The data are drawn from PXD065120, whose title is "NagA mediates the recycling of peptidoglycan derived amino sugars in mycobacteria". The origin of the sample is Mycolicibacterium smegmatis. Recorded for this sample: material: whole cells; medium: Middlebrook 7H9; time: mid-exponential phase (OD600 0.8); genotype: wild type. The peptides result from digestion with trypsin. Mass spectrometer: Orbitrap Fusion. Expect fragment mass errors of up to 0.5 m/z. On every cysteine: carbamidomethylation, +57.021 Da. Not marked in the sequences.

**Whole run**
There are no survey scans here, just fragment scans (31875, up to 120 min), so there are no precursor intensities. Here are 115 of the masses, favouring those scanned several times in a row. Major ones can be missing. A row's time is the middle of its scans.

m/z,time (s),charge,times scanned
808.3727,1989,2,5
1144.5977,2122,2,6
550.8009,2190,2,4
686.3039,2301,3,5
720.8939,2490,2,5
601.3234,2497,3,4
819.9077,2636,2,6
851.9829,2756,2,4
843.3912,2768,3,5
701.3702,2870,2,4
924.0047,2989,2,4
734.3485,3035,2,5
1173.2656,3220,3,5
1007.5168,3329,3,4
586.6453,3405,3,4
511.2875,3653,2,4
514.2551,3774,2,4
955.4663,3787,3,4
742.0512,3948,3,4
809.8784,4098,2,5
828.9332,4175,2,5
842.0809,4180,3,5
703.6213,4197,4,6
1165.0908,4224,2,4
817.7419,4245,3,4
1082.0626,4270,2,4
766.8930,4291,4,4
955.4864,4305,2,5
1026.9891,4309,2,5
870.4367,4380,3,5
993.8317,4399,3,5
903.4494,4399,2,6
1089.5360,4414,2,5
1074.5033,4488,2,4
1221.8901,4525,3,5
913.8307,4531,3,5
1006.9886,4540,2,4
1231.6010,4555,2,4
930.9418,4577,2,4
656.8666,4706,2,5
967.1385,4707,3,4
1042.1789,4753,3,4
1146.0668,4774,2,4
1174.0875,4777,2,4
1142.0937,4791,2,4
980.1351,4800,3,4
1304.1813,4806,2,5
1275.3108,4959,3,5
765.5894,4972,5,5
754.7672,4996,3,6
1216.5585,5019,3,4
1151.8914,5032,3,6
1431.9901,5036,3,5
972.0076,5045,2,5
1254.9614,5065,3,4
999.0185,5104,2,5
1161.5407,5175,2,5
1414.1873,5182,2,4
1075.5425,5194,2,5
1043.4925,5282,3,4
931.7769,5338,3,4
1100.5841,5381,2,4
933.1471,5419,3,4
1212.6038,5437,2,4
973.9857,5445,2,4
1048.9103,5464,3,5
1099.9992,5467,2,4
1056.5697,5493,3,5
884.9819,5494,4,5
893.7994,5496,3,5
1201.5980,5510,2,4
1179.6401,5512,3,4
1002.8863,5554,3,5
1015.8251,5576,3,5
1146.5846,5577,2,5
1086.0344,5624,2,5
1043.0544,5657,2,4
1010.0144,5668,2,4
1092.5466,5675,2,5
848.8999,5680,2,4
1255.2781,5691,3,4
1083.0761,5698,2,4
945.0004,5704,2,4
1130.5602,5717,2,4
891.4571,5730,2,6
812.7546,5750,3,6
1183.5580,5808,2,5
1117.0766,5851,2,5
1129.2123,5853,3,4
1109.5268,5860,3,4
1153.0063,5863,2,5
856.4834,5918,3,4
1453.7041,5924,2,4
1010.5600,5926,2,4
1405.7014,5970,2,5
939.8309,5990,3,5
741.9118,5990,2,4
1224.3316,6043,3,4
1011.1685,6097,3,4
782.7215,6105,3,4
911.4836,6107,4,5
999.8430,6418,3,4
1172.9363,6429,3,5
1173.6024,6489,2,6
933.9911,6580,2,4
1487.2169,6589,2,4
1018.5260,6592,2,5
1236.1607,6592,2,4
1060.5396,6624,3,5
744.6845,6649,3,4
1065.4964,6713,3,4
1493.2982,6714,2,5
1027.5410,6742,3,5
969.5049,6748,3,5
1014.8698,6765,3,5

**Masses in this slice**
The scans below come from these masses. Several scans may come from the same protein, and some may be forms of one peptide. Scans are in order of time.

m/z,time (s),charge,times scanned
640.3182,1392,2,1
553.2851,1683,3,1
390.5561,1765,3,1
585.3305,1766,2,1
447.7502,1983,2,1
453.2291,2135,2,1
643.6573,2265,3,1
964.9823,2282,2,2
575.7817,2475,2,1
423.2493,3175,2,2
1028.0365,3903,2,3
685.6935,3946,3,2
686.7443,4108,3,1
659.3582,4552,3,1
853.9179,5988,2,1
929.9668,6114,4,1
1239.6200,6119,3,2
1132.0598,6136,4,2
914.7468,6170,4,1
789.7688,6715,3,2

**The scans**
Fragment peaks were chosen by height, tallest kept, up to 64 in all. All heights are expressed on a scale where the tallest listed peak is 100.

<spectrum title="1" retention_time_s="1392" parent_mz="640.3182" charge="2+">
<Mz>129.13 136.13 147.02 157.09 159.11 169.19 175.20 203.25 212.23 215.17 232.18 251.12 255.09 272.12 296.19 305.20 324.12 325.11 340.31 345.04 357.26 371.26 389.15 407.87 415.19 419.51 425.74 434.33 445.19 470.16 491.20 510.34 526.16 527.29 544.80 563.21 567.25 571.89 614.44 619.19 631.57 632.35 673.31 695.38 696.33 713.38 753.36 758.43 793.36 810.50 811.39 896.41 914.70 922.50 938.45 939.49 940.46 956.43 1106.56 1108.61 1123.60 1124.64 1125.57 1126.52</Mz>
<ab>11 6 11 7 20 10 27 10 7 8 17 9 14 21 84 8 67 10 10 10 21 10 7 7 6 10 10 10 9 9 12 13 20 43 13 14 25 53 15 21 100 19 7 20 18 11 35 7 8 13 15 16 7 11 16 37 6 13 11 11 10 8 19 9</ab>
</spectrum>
Peak identities:
- y(1) +R, 175.20
- y(2) +P, 272.12
- y(3) +V, 371.26
- y(4) +R, 527.29
- y(6) +AD, 713.38
- y(6)^2, 357.26
- y(7)^2 +D, 415.19
- y(8) +Q, 956.43
- y(9)^2 +W, 571.89
- b(2) +HW, 324.12
- b(4) +QD, 567.25
- b(6) +AD, 753.36
- y(1)-18, 157.09
- y(4)-17, 510.34
- y(6)-18, 695.38
- y(7)-17, 811.39
- y(8)-18, 938.45
- y(8)-17, 939.49
- y(9)-17, 1125.57
- a(2), 296.19
- precursor-18^2, 631.57
- imm(W), 159.11
- y(8)-17 M+1, 940.46
- y(9)-17 M+1, 1126.52
Interpretation: HWQDADRVPR (99%)

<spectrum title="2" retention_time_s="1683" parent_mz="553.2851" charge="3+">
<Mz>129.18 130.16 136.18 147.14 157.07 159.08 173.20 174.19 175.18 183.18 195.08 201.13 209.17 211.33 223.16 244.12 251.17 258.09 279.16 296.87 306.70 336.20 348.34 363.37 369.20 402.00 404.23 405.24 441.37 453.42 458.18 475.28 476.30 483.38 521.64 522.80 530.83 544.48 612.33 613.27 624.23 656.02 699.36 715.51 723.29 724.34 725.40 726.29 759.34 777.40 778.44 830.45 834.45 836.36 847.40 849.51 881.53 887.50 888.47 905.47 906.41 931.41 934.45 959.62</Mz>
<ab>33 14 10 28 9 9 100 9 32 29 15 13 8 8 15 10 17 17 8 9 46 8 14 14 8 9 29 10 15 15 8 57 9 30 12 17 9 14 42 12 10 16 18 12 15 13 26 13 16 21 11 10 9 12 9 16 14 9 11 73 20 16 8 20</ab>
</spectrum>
Peak identities:
- y(1) +R, 175.18
- y(4) +GTA, 404.23
- y(5) +A, 475.28
- y(6) +H, 612.33
- y(6)^2, 306.70
- y(7) +L, 725.40
- y(7)^2, 363.37
- y(9) +GV, 881.53
- y(9)^2, 441.37
- y(14)^2, 656.02
- b(2) +PI, 211.33
- b(3) +H, 348.34
- b(8), 777.40
- b(9) +G, 834.45
- y(1)-18, 157.07
- b(8)-18, 759.34
- a(2), 183.18
- y(6) M+1, 613.27
- y(7) M+1, 726.29
- b(8) M+1, 778.44
Interpretation: PIHGADADGVLHAGTAR (99%)

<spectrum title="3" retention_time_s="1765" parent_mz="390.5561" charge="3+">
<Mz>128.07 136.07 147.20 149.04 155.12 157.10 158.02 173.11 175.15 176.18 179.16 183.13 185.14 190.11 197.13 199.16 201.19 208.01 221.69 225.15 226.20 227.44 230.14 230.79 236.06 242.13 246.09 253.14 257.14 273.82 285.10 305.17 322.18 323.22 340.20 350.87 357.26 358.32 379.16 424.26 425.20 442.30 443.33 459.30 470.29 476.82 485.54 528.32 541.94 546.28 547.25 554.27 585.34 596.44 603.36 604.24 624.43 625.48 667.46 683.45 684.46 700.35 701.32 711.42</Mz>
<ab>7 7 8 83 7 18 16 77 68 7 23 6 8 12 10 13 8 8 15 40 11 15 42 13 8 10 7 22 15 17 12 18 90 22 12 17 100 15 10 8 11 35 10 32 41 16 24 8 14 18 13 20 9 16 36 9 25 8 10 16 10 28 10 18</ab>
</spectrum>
Peak identities:
- y(1) +R, 175.15
- y(2) +F, 322.18
- y(3) +H, 459.30
- y(3)^2, 230.14
- y(4) +S, 546.28
- y(4)^2, 273.82
- y(5) +G, 603.36
- y(6) +P, 700.35
- y(6)^2, 350.87
- y(8)^2 +RL, 485.54
- y(9)^2 +I, 541.94
- b(2) +SI, 201.19
- b(3) +R, 357.26
- b(3)^2, 179.16
- b(4) +L, 470.29
- b(6) +PG, 624.43
- b(7) +S, 711.42
- y(1)-18, 157.10
- y(2)-17, 305.17
- y(4)-18, 528.32
- b(2)-18, 183.13
- b(3)-17, 340.20
- a(2), 173.11
- b(3) M+1, 358.32
- y(5) M+1, 604.24
- b(6) M+1, 625.48
- y(6) M+1, 701.32
Interpretation: SIRLPGSHFR (99%)

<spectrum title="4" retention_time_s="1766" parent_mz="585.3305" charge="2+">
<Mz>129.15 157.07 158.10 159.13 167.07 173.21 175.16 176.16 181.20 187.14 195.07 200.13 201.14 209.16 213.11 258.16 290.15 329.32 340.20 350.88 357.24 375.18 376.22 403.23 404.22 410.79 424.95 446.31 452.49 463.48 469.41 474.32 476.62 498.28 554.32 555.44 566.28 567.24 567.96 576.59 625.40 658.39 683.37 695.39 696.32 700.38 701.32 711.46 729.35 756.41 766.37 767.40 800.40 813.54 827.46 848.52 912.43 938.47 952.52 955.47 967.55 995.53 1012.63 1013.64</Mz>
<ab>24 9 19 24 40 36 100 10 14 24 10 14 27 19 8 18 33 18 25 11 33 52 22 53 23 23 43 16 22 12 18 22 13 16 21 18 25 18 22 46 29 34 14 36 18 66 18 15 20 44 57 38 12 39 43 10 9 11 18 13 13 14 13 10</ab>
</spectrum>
Same neutral mass as scan 3, in a different charge state and at about the same time. The peaks in common include that scan's b(2), b(3), b(7), y(1), y(6) and y(6)^2.
Peak identities:
- y(1) +R, 175.16
- y(6), 700.38
- y(6)^2, 350.88
- y(7) +L, 813.54
- b(2) +SI, 201.14
- b(3) +R, 357.24
- b(7), 711.46
- b(8) +H, 848.52
- b(8)^2, 424.95
- b(9) +F, 995.53
- y(1)-18, 157.07
- y(1)-17, 158.10
- y(6)-17, 683.37
- y(8)-17, 952.52
- b(3)-17, 340.20
- a(2), 173.21
- a(3), 329.32
- a(9), 967.55
- precursor-18^2, 576.59
- y(6) M+1, 701.32
Interpretation: SIRLPGSHFR (99%)

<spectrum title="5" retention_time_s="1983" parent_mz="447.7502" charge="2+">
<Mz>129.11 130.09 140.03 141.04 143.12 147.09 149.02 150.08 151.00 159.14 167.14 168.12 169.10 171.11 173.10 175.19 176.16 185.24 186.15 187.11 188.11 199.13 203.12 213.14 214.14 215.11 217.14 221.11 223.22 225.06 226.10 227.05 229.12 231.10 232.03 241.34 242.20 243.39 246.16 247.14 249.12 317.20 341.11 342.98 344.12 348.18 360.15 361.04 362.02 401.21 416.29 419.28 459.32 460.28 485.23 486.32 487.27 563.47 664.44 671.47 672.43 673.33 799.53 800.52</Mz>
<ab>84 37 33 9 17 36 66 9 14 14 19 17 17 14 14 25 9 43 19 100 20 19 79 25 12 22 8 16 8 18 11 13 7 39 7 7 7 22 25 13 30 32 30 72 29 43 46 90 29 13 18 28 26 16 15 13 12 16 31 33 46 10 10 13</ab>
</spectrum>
Peak identities:
- y(1) +K, 147.09
- y(2) +V, 246.16
- y(3) +A, 317.20
- y(4) +V, 416.29
- y(5) +F, 563.47
- y(6) +T, 664.44
- b(2) +TE, 231.10
- y(1)-18, 129.11
- y(2)-17, 229.12
- b(2)-18, 213.14
- a(2), 203.12
Interpretation: TETFVAVK (99%)

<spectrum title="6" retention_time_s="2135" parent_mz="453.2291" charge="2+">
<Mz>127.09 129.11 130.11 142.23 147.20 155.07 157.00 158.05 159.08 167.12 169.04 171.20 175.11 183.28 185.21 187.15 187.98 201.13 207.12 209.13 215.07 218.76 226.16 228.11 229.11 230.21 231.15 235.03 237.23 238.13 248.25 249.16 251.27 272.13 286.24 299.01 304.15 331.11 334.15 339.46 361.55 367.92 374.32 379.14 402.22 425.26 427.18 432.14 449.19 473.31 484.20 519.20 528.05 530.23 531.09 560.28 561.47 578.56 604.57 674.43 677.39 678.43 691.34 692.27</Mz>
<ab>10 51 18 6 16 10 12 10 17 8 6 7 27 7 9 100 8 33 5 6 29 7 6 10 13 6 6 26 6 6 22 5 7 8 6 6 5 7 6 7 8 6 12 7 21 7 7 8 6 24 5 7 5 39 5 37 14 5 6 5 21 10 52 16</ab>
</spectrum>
Peak identities:
- y(1) +R, 175.11
- y(3) +GV, 331.11
- y(4) +A, 402.22
- y(5) +A, 473.31
- y(6) +S, 560.28
- y(7) +M, 691.34
- b(2) +DV, 215.07
- y(1)-18, 157.00
- a(2), 187.15
- y(6) M+1, 561.47
- y(7) M+1, 692.27
Interpretation: DVMSAAGVR (99%)

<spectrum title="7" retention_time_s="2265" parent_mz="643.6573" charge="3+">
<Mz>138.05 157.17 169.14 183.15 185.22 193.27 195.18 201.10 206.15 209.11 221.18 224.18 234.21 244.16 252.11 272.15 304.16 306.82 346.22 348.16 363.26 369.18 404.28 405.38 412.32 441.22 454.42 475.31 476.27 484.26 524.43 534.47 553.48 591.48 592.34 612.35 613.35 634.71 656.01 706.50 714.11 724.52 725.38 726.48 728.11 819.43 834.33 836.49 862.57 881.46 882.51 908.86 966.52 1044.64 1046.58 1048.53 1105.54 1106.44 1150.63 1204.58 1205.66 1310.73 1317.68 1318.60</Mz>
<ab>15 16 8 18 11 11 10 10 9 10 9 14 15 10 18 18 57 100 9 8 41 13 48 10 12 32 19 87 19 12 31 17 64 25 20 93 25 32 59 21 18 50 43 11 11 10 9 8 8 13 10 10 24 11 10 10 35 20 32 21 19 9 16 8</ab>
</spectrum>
Relative to scan 2, the neutral mass is about 271.12 Da heavier. Shared peaks include that scan's y(4), y(5), y(6), y(6)^2, y(7)^2, y(9), y(9)^2 and y(14)^2. Shifted by that mass: that scan's b(8) to 1048.53 (b(11) here), b(9) to 1105.54 (b(12) here).
Peak identities:
- y(4), 404.28
- y(5) +A, 475.31
- y(6) +H, 612.35
- y(6)^2, 306.82
- y(7)^2 +L, 363.26
- y(9) +GV, 881.46
- y(9)^2, 441.22
- y(11)^2 +AD, 534.47
- y(14) +GAD, 1310.73
- y(14)^2, 656.01
- y(15)^2 +H, 724.52
- b(2) +VG, 157.17
- b(3) +D, 272.15
- b(4) +P, 369.18
- b(9), 862.57
- b(11) +AD, 1048.53
- b(12) +G, 1105.54
- b(12)^2, 553.48
- b(13) +V, 1204.58
- b(14) +L, 1317.68
- b(15)^2 +H, 728.11
- a(3), 244.16
- y(4) M+1, 405.38
- y(5) M+1, 476.27
- y(6) M+1, 613.35
- b(12) M+1, 1106.44
- b(13) M+1, 1205.66
- b(14) M+1, 1318.60
Interpretation: VGDPIHGADADGVLHAGTAR (99%)

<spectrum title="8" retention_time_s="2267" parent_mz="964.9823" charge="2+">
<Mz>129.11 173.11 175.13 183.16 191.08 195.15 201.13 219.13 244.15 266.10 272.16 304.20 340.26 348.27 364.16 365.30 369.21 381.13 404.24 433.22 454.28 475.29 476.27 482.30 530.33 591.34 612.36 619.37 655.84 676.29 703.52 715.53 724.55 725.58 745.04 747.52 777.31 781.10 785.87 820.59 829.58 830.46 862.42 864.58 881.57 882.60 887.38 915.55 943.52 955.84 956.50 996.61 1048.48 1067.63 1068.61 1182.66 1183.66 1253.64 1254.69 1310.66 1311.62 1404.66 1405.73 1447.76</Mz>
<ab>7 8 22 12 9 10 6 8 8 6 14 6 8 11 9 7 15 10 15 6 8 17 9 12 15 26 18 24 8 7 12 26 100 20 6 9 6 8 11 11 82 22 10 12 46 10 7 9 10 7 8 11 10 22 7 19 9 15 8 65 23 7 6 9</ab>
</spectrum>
The same neutral mass as scan 7, in a different charge state and at about the same time. The peaks in common include scan 7's b(11), y(4), y(5), y(6), y(9), y(14), y(14)^2 and y(15)^2.
Peak identities:
- y(1) +R, 175.13
- y(4) +GTA, 404.24
- y(5) +A, 475.29
- y(6) +H, 612.36
- y(9) +GVL, 881.57
- y(10) +D, 996.61
- y(11) +A, 1067.63
- y(12) +D, 1182.66
- y(13) +A, 1253.64
- y(14) +G, 1310.66
- y(14)^2, 655.84
- y(15) +H, 1447.76
- y(15)^2, 724.55
- y(16)^2 +I, 781.10
- y(17)^2 +P, 829.58
- b(3) +VGD, 272.16
- b(4) +P, 369.21
- b(5) +I, 482.30
- b(6) +H, 619.37
- b(7) +G, 676.29
- b(8) +A, 747.52
- b(9) +D, 862.42
- b(11) +AD, 1048.48
- y(9)-17, 864.58
- y(15)-18^2, 715.53
- y(17)-18^2, 820.59
- a(2), 129.11
- a(3), 244.15
- a(5), 454.28
- a(6), 591.34
- y(19)^2 or b(10)-18, 915.55
- y(9) M+1, 882.60
- y(11) M+1, 1068.61
- y(12) M+1, 1183.66
- y(13) M+1, 1254.69
- y(14) M+1, 1311.62
Interpretation: VGDPIHGADADGVLHAGTAR (99%)

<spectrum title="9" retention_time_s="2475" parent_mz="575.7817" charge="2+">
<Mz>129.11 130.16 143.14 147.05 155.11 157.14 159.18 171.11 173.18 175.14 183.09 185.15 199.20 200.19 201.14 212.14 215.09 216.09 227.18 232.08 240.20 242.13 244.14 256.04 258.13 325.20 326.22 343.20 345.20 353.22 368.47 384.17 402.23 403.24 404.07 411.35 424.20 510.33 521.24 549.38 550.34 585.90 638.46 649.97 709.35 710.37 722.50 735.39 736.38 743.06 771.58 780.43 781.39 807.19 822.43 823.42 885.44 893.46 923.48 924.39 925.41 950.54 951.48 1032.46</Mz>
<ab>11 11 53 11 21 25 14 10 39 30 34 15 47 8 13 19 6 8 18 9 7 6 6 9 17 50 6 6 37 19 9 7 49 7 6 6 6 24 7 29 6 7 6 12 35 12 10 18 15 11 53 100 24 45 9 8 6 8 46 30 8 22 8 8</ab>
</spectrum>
Peak identities:
- y(1) +K, 147.05
- y(3) +PT, 345.20
- y(4) +G, 402.23
- y(5) +F, 549.38
- y(6) +C, 709.35
- y(7) +A, 780.43
- y(8) +I, 893.46
- y(9) +G, 950.54
- b(2) +EA, 201.14
- b(3) +G, 258.13
- y(1)-18, 129.11
- y(4)-18, 384.17
- b(2)-18, 183.09
- b(3)-18, 240.20
- b(4)-18, 353.22
- b(5)-18, 424.20
- b(9)-18, 885.44
- a(2), 173.18
- a(4), 343.20
- y(4) M+1, 403.24
- y(5) M+1, 550.34
- y(6) M+1, 710.37
- y(7) M+1, 781.39
- y(9) M+1, 951.48
Interpretation: EAGIACFGPTK (99%)

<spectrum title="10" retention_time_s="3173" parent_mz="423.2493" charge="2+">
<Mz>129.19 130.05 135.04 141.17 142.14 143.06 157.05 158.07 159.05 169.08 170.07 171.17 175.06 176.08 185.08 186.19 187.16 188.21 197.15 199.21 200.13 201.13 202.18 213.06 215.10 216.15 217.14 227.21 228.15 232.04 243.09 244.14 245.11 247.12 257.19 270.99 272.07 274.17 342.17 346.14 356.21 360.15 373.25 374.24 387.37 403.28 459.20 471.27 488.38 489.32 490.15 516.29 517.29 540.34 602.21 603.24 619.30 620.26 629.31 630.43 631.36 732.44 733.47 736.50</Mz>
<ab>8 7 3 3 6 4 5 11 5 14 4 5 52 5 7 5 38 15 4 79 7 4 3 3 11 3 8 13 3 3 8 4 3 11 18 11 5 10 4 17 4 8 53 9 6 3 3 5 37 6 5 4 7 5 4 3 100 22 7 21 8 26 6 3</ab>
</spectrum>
Peak identities:
- y(1) +R, 175.06
- y(2) +V, 274.17
- y(3) +V, 373.25
- y(4) +D, 488.38
- y(5) +M, 619.30
- y(6) +L, 732.44
- b(2) +LL, 227.21
- y(1)-17, 158.07
- y(2)-17, 257.19
- y(3)-17, 356.21
- y(4)-17, 471.27
- a(2), 199.21
- y(3) M+1, 374.24
- y(4) M+1, 489.32
- y(5) M+1, 620.26
- y(6) M+1, 733.47
Interpretation: LLMDVVR (99%)

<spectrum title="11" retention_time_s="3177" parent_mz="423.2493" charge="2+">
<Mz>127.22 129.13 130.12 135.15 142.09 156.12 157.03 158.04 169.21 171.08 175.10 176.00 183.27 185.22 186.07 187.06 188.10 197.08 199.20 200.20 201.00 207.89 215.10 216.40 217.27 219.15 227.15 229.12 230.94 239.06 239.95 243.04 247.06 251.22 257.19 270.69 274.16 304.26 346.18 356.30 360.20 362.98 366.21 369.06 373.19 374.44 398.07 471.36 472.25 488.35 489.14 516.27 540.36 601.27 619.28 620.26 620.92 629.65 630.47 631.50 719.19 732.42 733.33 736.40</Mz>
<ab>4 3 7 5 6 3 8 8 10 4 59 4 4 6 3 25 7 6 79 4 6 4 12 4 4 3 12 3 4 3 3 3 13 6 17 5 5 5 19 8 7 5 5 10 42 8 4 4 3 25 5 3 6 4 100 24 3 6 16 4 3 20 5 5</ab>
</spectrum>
The same precursor as scan 10 and at about the same time. Recurring here: that scan's b(2), y(1), y(2), y(3), y(4), y(5) and y(6).
Peak identities:
- y(1) +R, 175.10
- y(2) +V, 274.16
- y(3) +V, 373.19
- y(4) +D, 488.35
- y(5) +M, 619.28
- y(6) +L, 732.42
- b(2) +LL, 227.15
- y(1)-18, 157.03
- y(1)-17, 158.04
- y(2)-17, 257.19
- y(5)-18, 601.27
- a(2), 199.20
- y(5) M+1, 620.26
- y(6) M+1, 733.33
Interpretation: LLMDVVR (99%)

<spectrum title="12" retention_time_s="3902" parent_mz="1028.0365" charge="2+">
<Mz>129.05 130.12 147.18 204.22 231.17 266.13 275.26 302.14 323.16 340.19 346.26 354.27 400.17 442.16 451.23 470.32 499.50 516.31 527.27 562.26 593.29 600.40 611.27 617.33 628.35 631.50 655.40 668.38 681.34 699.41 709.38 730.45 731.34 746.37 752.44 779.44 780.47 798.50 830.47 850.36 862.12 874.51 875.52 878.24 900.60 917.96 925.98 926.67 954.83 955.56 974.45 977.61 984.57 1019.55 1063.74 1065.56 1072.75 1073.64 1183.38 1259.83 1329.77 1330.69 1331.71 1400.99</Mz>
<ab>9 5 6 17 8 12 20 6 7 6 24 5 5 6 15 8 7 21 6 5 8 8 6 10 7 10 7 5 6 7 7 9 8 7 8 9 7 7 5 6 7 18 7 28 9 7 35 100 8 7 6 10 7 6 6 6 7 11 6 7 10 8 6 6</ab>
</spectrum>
Peak identities:
- y(1) +K, 147.18
- y(2) +G, 204.22
- y(3) +A, 275.26
- y(4) +A, 346.26
- y(6) +GL, 516.31
- y(7) +D, 631.50
- y(8) +D, 746.37
- y(9) +K, 874.51
- y(11) +VV, 1072.75
- y(13) +AW, 1329.77
- y(19)^2, 925.98
- b(3) +FGP, 302.14
- b(5) +PA, 470.32
- b(6) +G, 527.27
- b(7) +Q, 655.40
- b(8)-17, 709.38
- b(9)-18, 779.44
- b(11)-17, 1065.56
- y(9) M+1, 875.52
- y(13) M+1, 1330.69
Interpretation: FGPPAGQAAWVVKDDGLAAGK (99%)

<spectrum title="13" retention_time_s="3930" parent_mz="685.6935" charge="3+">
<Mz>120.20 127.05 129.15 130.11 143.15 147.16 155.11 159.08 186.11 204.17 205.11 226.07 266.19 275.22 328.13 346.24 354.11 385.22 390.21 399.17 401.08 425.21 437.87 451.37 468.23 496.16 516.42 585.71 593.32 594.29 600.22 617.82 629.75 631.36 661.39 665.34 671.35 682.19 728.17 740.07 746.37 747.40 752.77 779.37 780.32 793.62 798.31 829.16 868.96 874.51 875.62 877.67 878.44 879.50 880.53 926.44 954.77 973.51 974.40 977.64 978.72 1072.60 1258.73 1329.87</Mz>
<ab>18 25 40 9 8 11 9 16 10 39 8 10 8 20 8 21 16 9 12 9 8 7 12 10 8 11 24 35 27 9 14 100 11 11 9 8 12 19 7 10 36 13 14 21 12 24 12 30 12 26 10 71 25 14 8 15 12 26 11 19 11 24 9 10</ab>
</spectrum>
Same neutral mass as scan 12, in a different charge state and at about the same time. Shared peaks include that scan's y(3), y(4), y(6), y(7), y(8), y(9), y(11) and y(13).
Peak identities:
- y(1) +K, 147.16
- y(2) +G, 204.17
- y(3) +A, 275.22
- y(4) +A, 346.24
- y(6) +GL, 516.42
- y(7) +D, 631.36
- y(8) +D, 746.37
- y(9) +K, 874.51
- y(9)^2, 437.87
- y(10) +V, 973.51
- y(11) +V, 1072.60
- y(12) +W, 1258.73
- y(12)^2, 629.75
- y(13) +A, 1329.87
- y(13)^2, 665.34
- y(16)^2 +GQA, 793.62
- y(17)^2 +A, 829.16
- y(18)^2 +P, 877.67
- y(18)^3, 585.71
- y(19)^3 +P, 617.82
- y(20)^2 +G, 954.77
- b(2) +FG, 205.11
- b(4) +PP, 399.17
- y(1)-18, 129.15
- y(2)-18, 186.11
- b(9)-18, 779.37
- b(19)^2 or y(19)^2, 926.44
- imm(F), 120.20
- imm(W), 159.08
- y(8) M+1, 747.40
- b(9)-18 M+1, 780.32
- y(9) M+1, 875.62
- y(10) M+1, 974.40
Interpretation: FGPPAGQAAWVVKDDGLAAGK (99%)

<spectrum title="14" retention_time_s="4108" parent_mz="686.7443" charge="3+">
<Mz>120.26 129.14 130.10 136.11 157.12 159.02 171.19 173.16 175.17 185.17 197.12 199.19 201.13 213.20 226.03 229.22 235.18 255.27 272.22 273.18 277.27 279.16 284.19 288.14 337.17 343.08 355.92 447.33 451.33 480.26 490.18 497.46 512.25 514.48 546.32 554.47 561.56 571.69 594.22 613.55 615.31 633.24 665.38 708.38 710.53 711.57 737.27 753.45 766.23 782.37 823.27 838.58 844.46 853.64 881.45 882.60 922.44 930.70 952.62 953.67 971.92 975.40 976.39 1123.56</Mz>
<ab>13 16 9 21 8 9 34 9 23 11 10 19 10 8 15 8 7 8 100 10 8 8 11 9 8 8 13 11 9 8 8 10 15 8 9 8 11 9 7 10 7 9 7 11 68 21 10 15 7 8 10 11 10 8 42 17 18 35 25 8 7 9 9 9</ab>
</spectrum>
Peak identities:
- y(1) +R, 175.17
- y(2) +L, 288.14
- y(3)^2 +L, 201.13
- y(4) +L, 514.48
- y(5) +V, 613.55
- y(6) +P, 710.53
- y(6)^2, 355.92
- y(7) +Q, 838.58
- y(8) +N, 952.62
- y(16)^2, 930.70
- b(2) +VV, 199.19
- b(7), 753.45
- b(8) +Q, 881.45
- y(1)-18, 157.12
- a(2), 171.19
- a(8), 853.64
- y(4)-17 or a(5), 497.46
- y(6) M+1, 711.57
- b(8) M+1, 882.60
- y(8) M+1, 953.67
Interpretation: VVGIRVEQPQNQPVLLLR (99%)

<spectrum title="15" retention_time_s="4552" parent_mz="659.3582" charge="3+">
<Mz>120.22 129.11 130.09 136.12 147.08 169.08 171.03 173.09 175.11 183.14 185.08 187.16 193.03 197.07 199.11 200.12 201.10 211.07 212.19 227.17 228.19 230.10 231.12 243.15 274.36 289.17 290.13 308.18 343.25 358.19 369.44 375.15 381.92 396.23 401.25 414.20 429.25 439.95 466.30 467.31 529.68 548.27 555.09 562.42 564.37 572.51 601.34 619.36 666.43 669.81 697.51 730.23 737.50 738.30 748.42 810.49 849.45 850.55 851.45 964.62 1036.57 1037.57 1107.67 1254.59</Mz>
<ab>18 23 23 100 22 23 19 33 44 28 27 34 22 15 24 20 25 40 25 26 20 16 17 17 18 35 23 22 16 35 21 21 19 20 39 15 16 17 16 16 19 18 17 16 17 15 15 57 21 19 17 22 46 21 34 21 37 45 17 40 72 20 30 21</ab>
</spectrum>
Peak identities:
- y(1) +R, 175.11
- y(3) +PE, 401.25
- y(3)^2, 201.10
- y(4) +F, 548.27
- y(5) +A, 619.36
- y(6) +E, 748.42
- y(7) +T, 849.45
- b(4), 466.30
- b(6) +SL, 666.43
- b(7) +A, 737.50
- b(7)^2, 369.44
- b(8) +L, 850.55
- b(9) +N, 964.62
- y(5)-18, 601.34
- imm(F), 120.22
- imm(Y), 136.12
- b(8) M+1, 851.45
Interpretation: LRPVSLALNYTEAFPER (99%)

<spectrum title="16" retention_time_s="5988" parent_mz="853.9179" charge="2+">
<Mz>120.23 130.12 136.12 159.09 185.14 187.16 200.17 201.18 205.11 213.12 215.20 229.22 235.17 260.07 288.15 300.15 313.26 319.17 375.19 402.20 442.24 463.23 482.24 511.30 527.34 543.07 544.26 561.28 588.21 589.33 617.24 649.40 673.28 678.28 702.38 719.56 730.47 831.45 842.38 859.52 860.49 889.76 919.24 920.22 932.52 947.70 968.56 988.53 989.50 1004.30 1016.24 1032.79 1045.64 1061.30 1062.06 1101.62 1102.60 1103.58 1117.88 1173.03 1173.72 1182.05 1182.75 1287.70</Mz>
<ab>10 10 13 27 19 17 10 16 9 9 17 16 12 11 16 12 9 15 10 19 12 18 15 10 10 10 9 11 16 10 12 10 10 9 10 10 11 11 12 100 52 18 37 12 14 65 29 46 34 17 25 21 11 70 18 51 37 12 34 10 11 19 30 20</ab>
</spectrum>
Peak identities:
- y(4), 463.23
- y(5) +W, 649.40
- y(7) +PL, 859.52
- y(8) +E, 988.53
- y(9) +L, 1101.62
- y(10) +W, 1287.70
- b(2) +FG, 205.11
- b(3) +N, 319.17
- b(2)-18, 187.16
- b(4)-18, 402.20
- b(5)-18, 588.21
- b(6)-17, 702.38
- b(7)-17, 831.45
- imm(W), 159.09
- y(7) M+1, 860.49
- y(8) M+1, 989.50
- y(9) M+1, 1102.60
Interpretation: FGNTWLEPLWNSSR (99%)

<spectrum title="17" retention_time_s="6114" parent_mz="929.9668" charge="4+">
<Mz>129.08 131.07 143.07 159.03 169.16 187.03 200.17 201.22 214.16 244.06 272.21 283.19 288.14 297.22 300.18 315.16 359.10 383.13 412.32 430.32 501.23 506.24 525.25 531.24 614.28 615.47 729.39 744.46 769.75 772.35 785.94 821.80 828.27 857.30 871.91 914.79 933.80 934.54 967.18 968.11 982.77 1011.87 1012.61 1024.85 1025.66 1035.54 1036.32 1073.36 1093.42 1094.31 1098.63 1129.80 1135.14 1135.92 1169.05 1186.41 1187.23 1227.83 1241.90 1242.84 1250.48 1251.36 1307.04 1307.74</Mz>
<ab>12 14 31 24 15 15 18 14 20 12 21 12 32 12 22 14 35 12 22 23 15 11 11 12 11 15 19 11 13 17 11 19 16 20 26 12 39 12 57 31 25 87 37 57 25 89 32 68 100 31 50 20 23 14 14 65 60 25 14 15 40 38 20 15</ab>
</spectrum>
Peak identities:
- y(2) +PR, 272.21
- y(7)^2, 430.32
- y(11)^2, 615.47
- y(15)^2, 821.80
- y(18)^2 +GYA, 967.18
- y(19)^2 +D, 1024.85
- y(20)^2 +H, 1093.42
- y(20)^3, 729.39
- y(21)^2 +W, 1186.41
- y(22)^2 +Q, 1250.48
- y(23)^2 +L, 1307.04
- y(24)^3 +E, 914.79
- y(25)^3 +G, 933.80
- y(26)^3 +F, 982.77
- y(27)^3 +S, 1011.87
- y(28)^3 +A, 1035.54
- y(29)^3 +L, 1073.36
- y(31)^3 +GE, 1135.14
- b(2) +AA, 143.07
- b(3) +A, 214.16
- b(4) +T, 315.16
- b(6) +GE, 501.23
- b(7) +L, 614.28
- b(9) +AS, 772.35
- b(4)-18, 297.22
- imm(W), 159.03
Interpretation: AAATGELASFGELQWHDGYAVTIVVAAENYPGRPR (99%)

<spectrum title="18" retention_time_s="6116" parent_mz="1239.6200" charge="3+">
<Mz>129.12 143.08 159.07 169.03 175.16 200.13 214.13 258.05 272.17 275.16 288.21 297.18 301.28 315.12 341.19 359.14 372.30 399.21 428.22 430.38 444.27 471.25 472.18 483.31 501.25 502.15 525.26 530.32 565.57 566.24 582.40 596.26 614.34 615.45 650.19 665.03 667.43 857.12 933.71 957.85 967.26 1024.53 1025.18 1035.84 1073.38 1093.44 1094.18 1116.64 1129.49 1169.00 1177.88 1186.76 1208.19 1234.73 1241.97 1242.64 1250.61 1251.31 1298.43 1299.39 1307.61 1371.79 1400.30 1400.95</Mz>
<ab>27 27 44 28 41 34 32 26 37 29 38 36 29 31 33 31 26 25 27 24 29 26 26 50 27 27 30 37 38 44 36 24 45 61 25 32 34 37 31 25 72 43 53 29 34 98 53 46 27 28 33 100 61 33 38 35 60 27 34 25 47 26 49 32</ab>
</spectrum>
The same neutral mass as scan 17, in a different charge state and at about the same time. The peaks in common include that scan's y(2), y(7)^2, y(11)^2, y(18)^2, y(19)^2, y(20)^2, y(22)^2 and y(25)^3.
Peak identities:
- y(1) +R, 175.16
- y(2) +P, 272.17
- y(3) +R, 428.22
- y(5) +PG, 582.40
- y(7)^2 +NY, 430.38
- y(9)^2 +AE, 530.32
- y(11)^2 +VA, 615.45
- y(16)^2, 857.12
- y(18)^2 +GY, 967.26
- y(19)^2 +D, 1024.53
- y(20)^2 +H, 1093.44
- y(22)^2 +QW, 1250.61
- y(25)^3 +GEL, 933.71
- y(32)^3, 1169.00
- b(2) +AA, 143.08
- b(3) +A, 214.13
- b(4) +T, 315.12
- b(5) +G, 372.30
- b(6) +E, 501.25
- b(7) +L, 614.34
- b(4)-18, 297.18
- b(7)-18, 596.26
- imm(W), 159.07
Interpretation: AAATGELASFGELQWHDGYAVTIVVAAENYPGRPR (99%)

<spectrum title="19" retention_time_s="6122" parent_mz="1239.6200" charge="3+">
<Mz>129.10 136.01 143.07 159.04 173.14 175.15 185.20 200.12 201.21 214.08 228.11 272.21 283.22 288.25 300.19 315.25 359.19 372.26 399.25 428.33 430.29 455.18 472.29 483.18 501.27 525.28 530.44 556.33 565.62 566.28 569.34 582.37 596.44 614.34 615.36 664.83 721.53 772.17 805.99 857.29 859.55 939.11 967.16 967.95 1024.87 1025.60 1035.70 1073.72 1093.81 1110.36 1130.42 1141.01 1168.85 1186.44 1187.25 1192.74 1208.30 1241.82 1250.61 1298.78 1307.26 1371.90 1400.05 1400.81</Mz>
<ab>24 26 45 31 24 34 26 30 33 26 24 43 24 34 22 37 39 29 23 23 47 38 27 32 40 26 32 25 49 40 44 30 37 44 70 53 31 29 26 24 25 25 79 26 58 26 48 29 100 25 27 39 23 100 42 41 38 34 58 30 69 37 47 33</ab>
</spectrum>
Same precursor as scan 18 and at about the same time. Recurring here: scan 18's y(7)^2, y(9)^2, y(11)^2, y(16)^2, y(18)^2, y(19)^2, y(22)^2 and y(32)^3.
Peak identities:
- y(1) +R, 175.15
- y(2) +P, 272.21
- y(3) +R, 428.33
- y(5) +PG, 582.37
- y(7) +NY, 859.55
- y(7)^2, 430.29
- y(9)^2 +AE, 530.44
- y(10) +A, 1130.42
- y(11)^2 +V, 615.36
- y(13)^2 +IV, 721.53
- y(16)^2 +AVT, 857.29
- y(18)^2 +GY, 967.16
- y(19)^2 +D, 1024.87
- y(22)^2 +QWH, 1250.61
- y(25)^2 +GEL, 1400.05
- y(32)^3, 1168.85
- b(2) +AA, 143.07
- b(3) +A, 214.08
- b(4) +T, 315.25
- b(5) +G, 372.26
- b(6) +E, 501.27
- b(7) +L, 614.34
- y(14)^2 or b(9), 772.17
- imm(Y), 136.01
- imm(W), 159.04
Interpretation: AAATGELASFGELQWHDGYAVTIVVAAENYPGRPR (99%)

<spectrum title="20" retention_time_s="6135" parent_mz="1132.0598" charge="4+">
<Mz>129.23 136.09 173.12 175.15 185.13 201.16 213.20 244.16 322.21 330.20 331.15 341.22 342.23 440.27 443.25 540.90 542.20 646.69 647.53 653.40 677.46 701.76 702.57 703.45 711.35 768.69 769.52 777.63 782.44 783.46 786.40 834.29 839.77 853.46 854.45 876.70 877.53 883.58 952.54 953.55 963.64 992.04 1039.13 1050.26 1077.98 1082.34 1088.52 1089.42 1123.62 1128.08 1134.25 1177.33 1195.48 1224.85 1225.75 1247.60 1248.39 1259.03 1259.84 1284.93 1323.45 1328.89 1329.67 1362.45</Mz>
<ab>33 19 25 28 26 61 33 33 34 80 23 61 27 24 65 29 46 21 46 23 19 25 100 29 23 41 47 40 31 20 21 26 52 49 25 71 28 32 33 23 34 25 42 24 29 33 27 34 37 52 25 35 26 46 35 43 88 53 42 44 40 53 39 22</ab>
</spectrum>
Peak identities:
- y(1) +R, 175.15
- y(12)^2, 711.35
- y(21)^2, 1224.85
- b(2) +GD, 173.12
- b(31)^3, 1177.33
- y(11)^2 or y(5), 646.69
- imm(Y), 136.09
Interpretation: GDYYDQSGALRDMLQNHLLQVLCLVAMEPPTHVNRESVR (60%)

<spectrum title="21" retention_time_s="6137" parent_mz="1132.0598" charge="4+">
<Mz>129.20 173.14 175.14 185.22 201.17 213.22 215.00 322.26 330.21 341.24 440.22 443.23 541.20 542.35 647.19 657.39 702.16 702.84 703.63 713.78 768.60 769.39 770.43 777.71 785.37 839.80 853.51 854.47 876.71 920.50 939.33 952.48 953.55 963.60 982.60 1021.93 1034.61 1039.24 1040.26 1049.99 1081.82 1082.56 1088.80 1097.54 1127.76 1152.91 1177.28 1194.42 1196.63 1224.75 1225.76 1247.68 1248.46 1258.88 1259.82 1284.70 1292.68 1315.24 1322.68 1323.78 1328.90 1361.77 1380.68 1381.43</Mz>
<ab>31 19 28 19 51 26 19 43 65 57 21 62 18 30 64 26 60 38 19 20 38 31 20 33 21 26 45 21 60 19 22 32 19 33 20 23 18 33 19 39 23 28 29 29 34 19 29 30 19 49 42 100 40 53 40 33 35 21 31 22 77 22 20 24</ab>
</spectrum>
Peak identities:
- y(1) +R, 175.14
- y(9), 1097.54
- y(10) +P, 1194.42
- y(21)^2, 1224.75
- y(29)^3, 1152.91
- b(2) +GD, 173.14
- b(9)-18, 939.33
- precursor-18^4, 1127.76
Interpretation: GDYYDQSGALRDMLQNHLLQVLCLVAMEPPTHVNRESVR (90%)

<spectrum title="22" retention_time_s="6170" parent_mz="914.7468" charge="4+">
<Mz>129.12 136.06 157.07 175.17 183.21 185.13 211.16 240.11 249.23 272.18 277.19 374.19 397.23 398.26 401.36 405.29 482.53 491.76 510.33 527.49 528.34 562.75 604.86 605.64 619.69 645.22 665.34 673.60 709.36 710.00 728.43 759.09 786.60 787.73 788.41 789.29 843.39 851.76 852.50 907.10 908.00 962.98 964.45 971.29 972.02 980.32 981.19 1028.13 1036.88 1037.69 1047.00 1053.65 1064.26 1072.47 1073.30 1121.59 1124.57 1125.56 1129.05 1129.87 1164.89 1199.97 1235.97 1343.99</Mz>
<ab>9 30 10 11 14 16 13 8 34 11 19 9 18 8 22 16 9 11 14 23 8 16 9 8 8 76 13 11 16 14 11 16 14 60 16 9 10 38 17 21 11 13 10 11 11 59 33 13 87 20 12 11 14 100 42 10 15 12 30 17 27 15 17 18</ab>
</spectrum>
Peak identities:
- y(1) +R, 175.17
- y(3) +LI, 401.36
- y(8), 964.45
- y(11)^2 +PAR, 645.22
- y(13)^2 +VE, 759.09
- y(14)^2 +G, 787.73
- y(15)^2 +Q, 851.76
- y(17)^2 +EQ, 980.32
- y(18)^2 +L, 1036.88
- y(19)^2 +A, 1072.47
- y(20)^2 +I, 1129.05
- y(22)^2 +AA, 1199.97
- b(2) +YL, 277.19
- b(3) +P, 374.19
- b(6) +IWI, 786.60
- b(7) +G, 843.39
- y(1)-18, 157.07
- a(2), 249.23
- imm(Y), 136.06
Interpretation: YLPIWIGQSEAAAIALEQQGVEPARPLTHDLIR (99%)

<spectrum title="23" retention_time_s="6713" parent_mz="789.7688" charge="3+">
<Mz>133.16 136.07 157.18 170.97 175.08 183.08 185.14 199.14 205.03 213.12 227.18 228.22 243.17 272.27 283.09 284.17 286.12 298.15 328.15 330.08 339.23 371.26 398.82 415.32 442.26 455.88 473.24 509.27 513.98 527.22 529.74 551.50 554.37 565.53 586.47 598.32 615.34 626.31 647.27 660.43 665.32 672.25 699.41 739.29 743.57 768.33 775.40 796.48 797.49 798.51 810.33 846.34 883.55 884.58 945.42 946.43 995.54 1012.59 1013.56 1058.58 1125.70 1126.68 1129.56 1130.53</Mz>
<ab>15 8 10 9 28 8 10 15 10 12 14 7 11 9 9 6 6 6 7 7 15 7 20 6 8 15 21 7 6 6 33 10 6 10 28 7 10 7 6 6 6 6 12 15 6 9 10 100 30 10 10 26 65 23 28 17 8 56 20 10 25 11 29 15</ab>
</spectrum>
Peak identities:
- y(1) +R, 175.08
- y(5), 586.47
- y(6) +L, 699.41
- y(7) +P, 796.48
- y(7)^2, 398.82
- y(8) +S, 883.55
- y(8)^2, 442.26
- y(9) +E, 1012.59
- y(10) +L, 1125.70
- b(2) +FG, 205.03
- b(6), 647.27
- b(7) +Q, 775.40
- b(8) +A, 846.34
- b(9) +V, 945.42
- b(9)^2, 473.24
- b(10) +L, 1058.58
- b(10)^2, 529.74
- b(11) +A, 1129.56
- b(11)^2, 565.53
- y(1)-18, 157.18
- y(9)-17, 995.54
- y(7) M+1, 797.49
- y(8) M+1, 884.58
- b(9) M+1, 946.43
- y(9) M+1, 1013.56
- y(10) M+1, 1126.68
- b(11) M+1, 1130.53
Interpretation: FGDPETQAVLALLESPLGQLLR (99%)

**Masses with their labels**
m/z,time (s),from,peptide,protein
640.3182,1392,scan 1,HWQDADRVPR,zwf
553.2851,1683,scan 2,PIHGADADGVLHAGTAR,purD
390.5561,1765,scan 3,SIRLPGSHFR,purD
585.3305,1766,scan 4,SIRLPGSHFR,purD
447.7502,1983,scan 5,TETFVAVK,zwf
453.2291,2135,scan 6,DVMSAAGVR,purD
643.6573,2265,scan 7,VGDPIHGADADGVLHAGTAR,purD
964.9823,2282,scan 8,VGDPIHGADADGVLHAGTAR,purD
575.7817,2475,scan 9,EAGIACFGPTK,purD
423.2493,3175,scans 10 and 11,LLMDVVR,zwf
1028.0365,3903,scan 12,FGPPAGQAAWVVKDDGLAAGK,purD
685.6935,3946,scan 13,FGPPAGQAAWVVKDDGLAAGK,purD
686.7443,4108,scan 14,VVGIRVEQPQNQPVLLLR,BFN domain-containing protein (A0QYG0)
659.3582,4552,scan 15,LRPVSLALNYTEAFPER,zwf
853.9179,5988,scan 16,FGNTWLEPLWNSSR,zwf
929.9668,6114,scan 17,AAATGELASFGELQWHDGYAVTIVVAAENYPGRPR,purD
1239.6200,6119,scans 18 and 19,AAATGELASFGELQWHDGYAVTIVVAAENYPGRPR,purD
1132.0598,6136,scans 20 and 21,GDYYDQSGALRDMLQNHLLQVLCLVAMEPPTHVNRESVR,zwf
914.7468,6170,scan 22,YLPIWIGQSEAAAIALEQQGVEPARPLTHDLIR,BFN domain-containing protein (A0QYG0)
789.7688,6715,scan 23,FGDPETQAVLALLESPLGQLLR,purD

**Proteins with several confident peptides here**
- Scans 1, 5, 10, 11, 15, 16 and 21: 6 peptides of Glucose-6-phosphate 1-dehydrogenase (zwf, A0QP90). These scans cover residues 199-212, 230-268, 319-326, 403-419, 427-433 and 458-467 of its 495 residues. Scan 20 may belong here too.
- Scans 2, 3, 4, 6, 7, 8, 9, 12, 13, 17, 18, 19 and 23: 8 peptides of Phosphoribosylamine--glycine ligase (purD, I7GFT2). These scans cover residues 84-94, 108-116, 136-156, 287-363 and 399-408 of its 422 residues.
- Scans 14 and 22: 2 peptides of BFN domain-containing protein (MSMEG_3645, A0QYG0). These scans cover residues 6-23 and 30-62 of its 164 residues.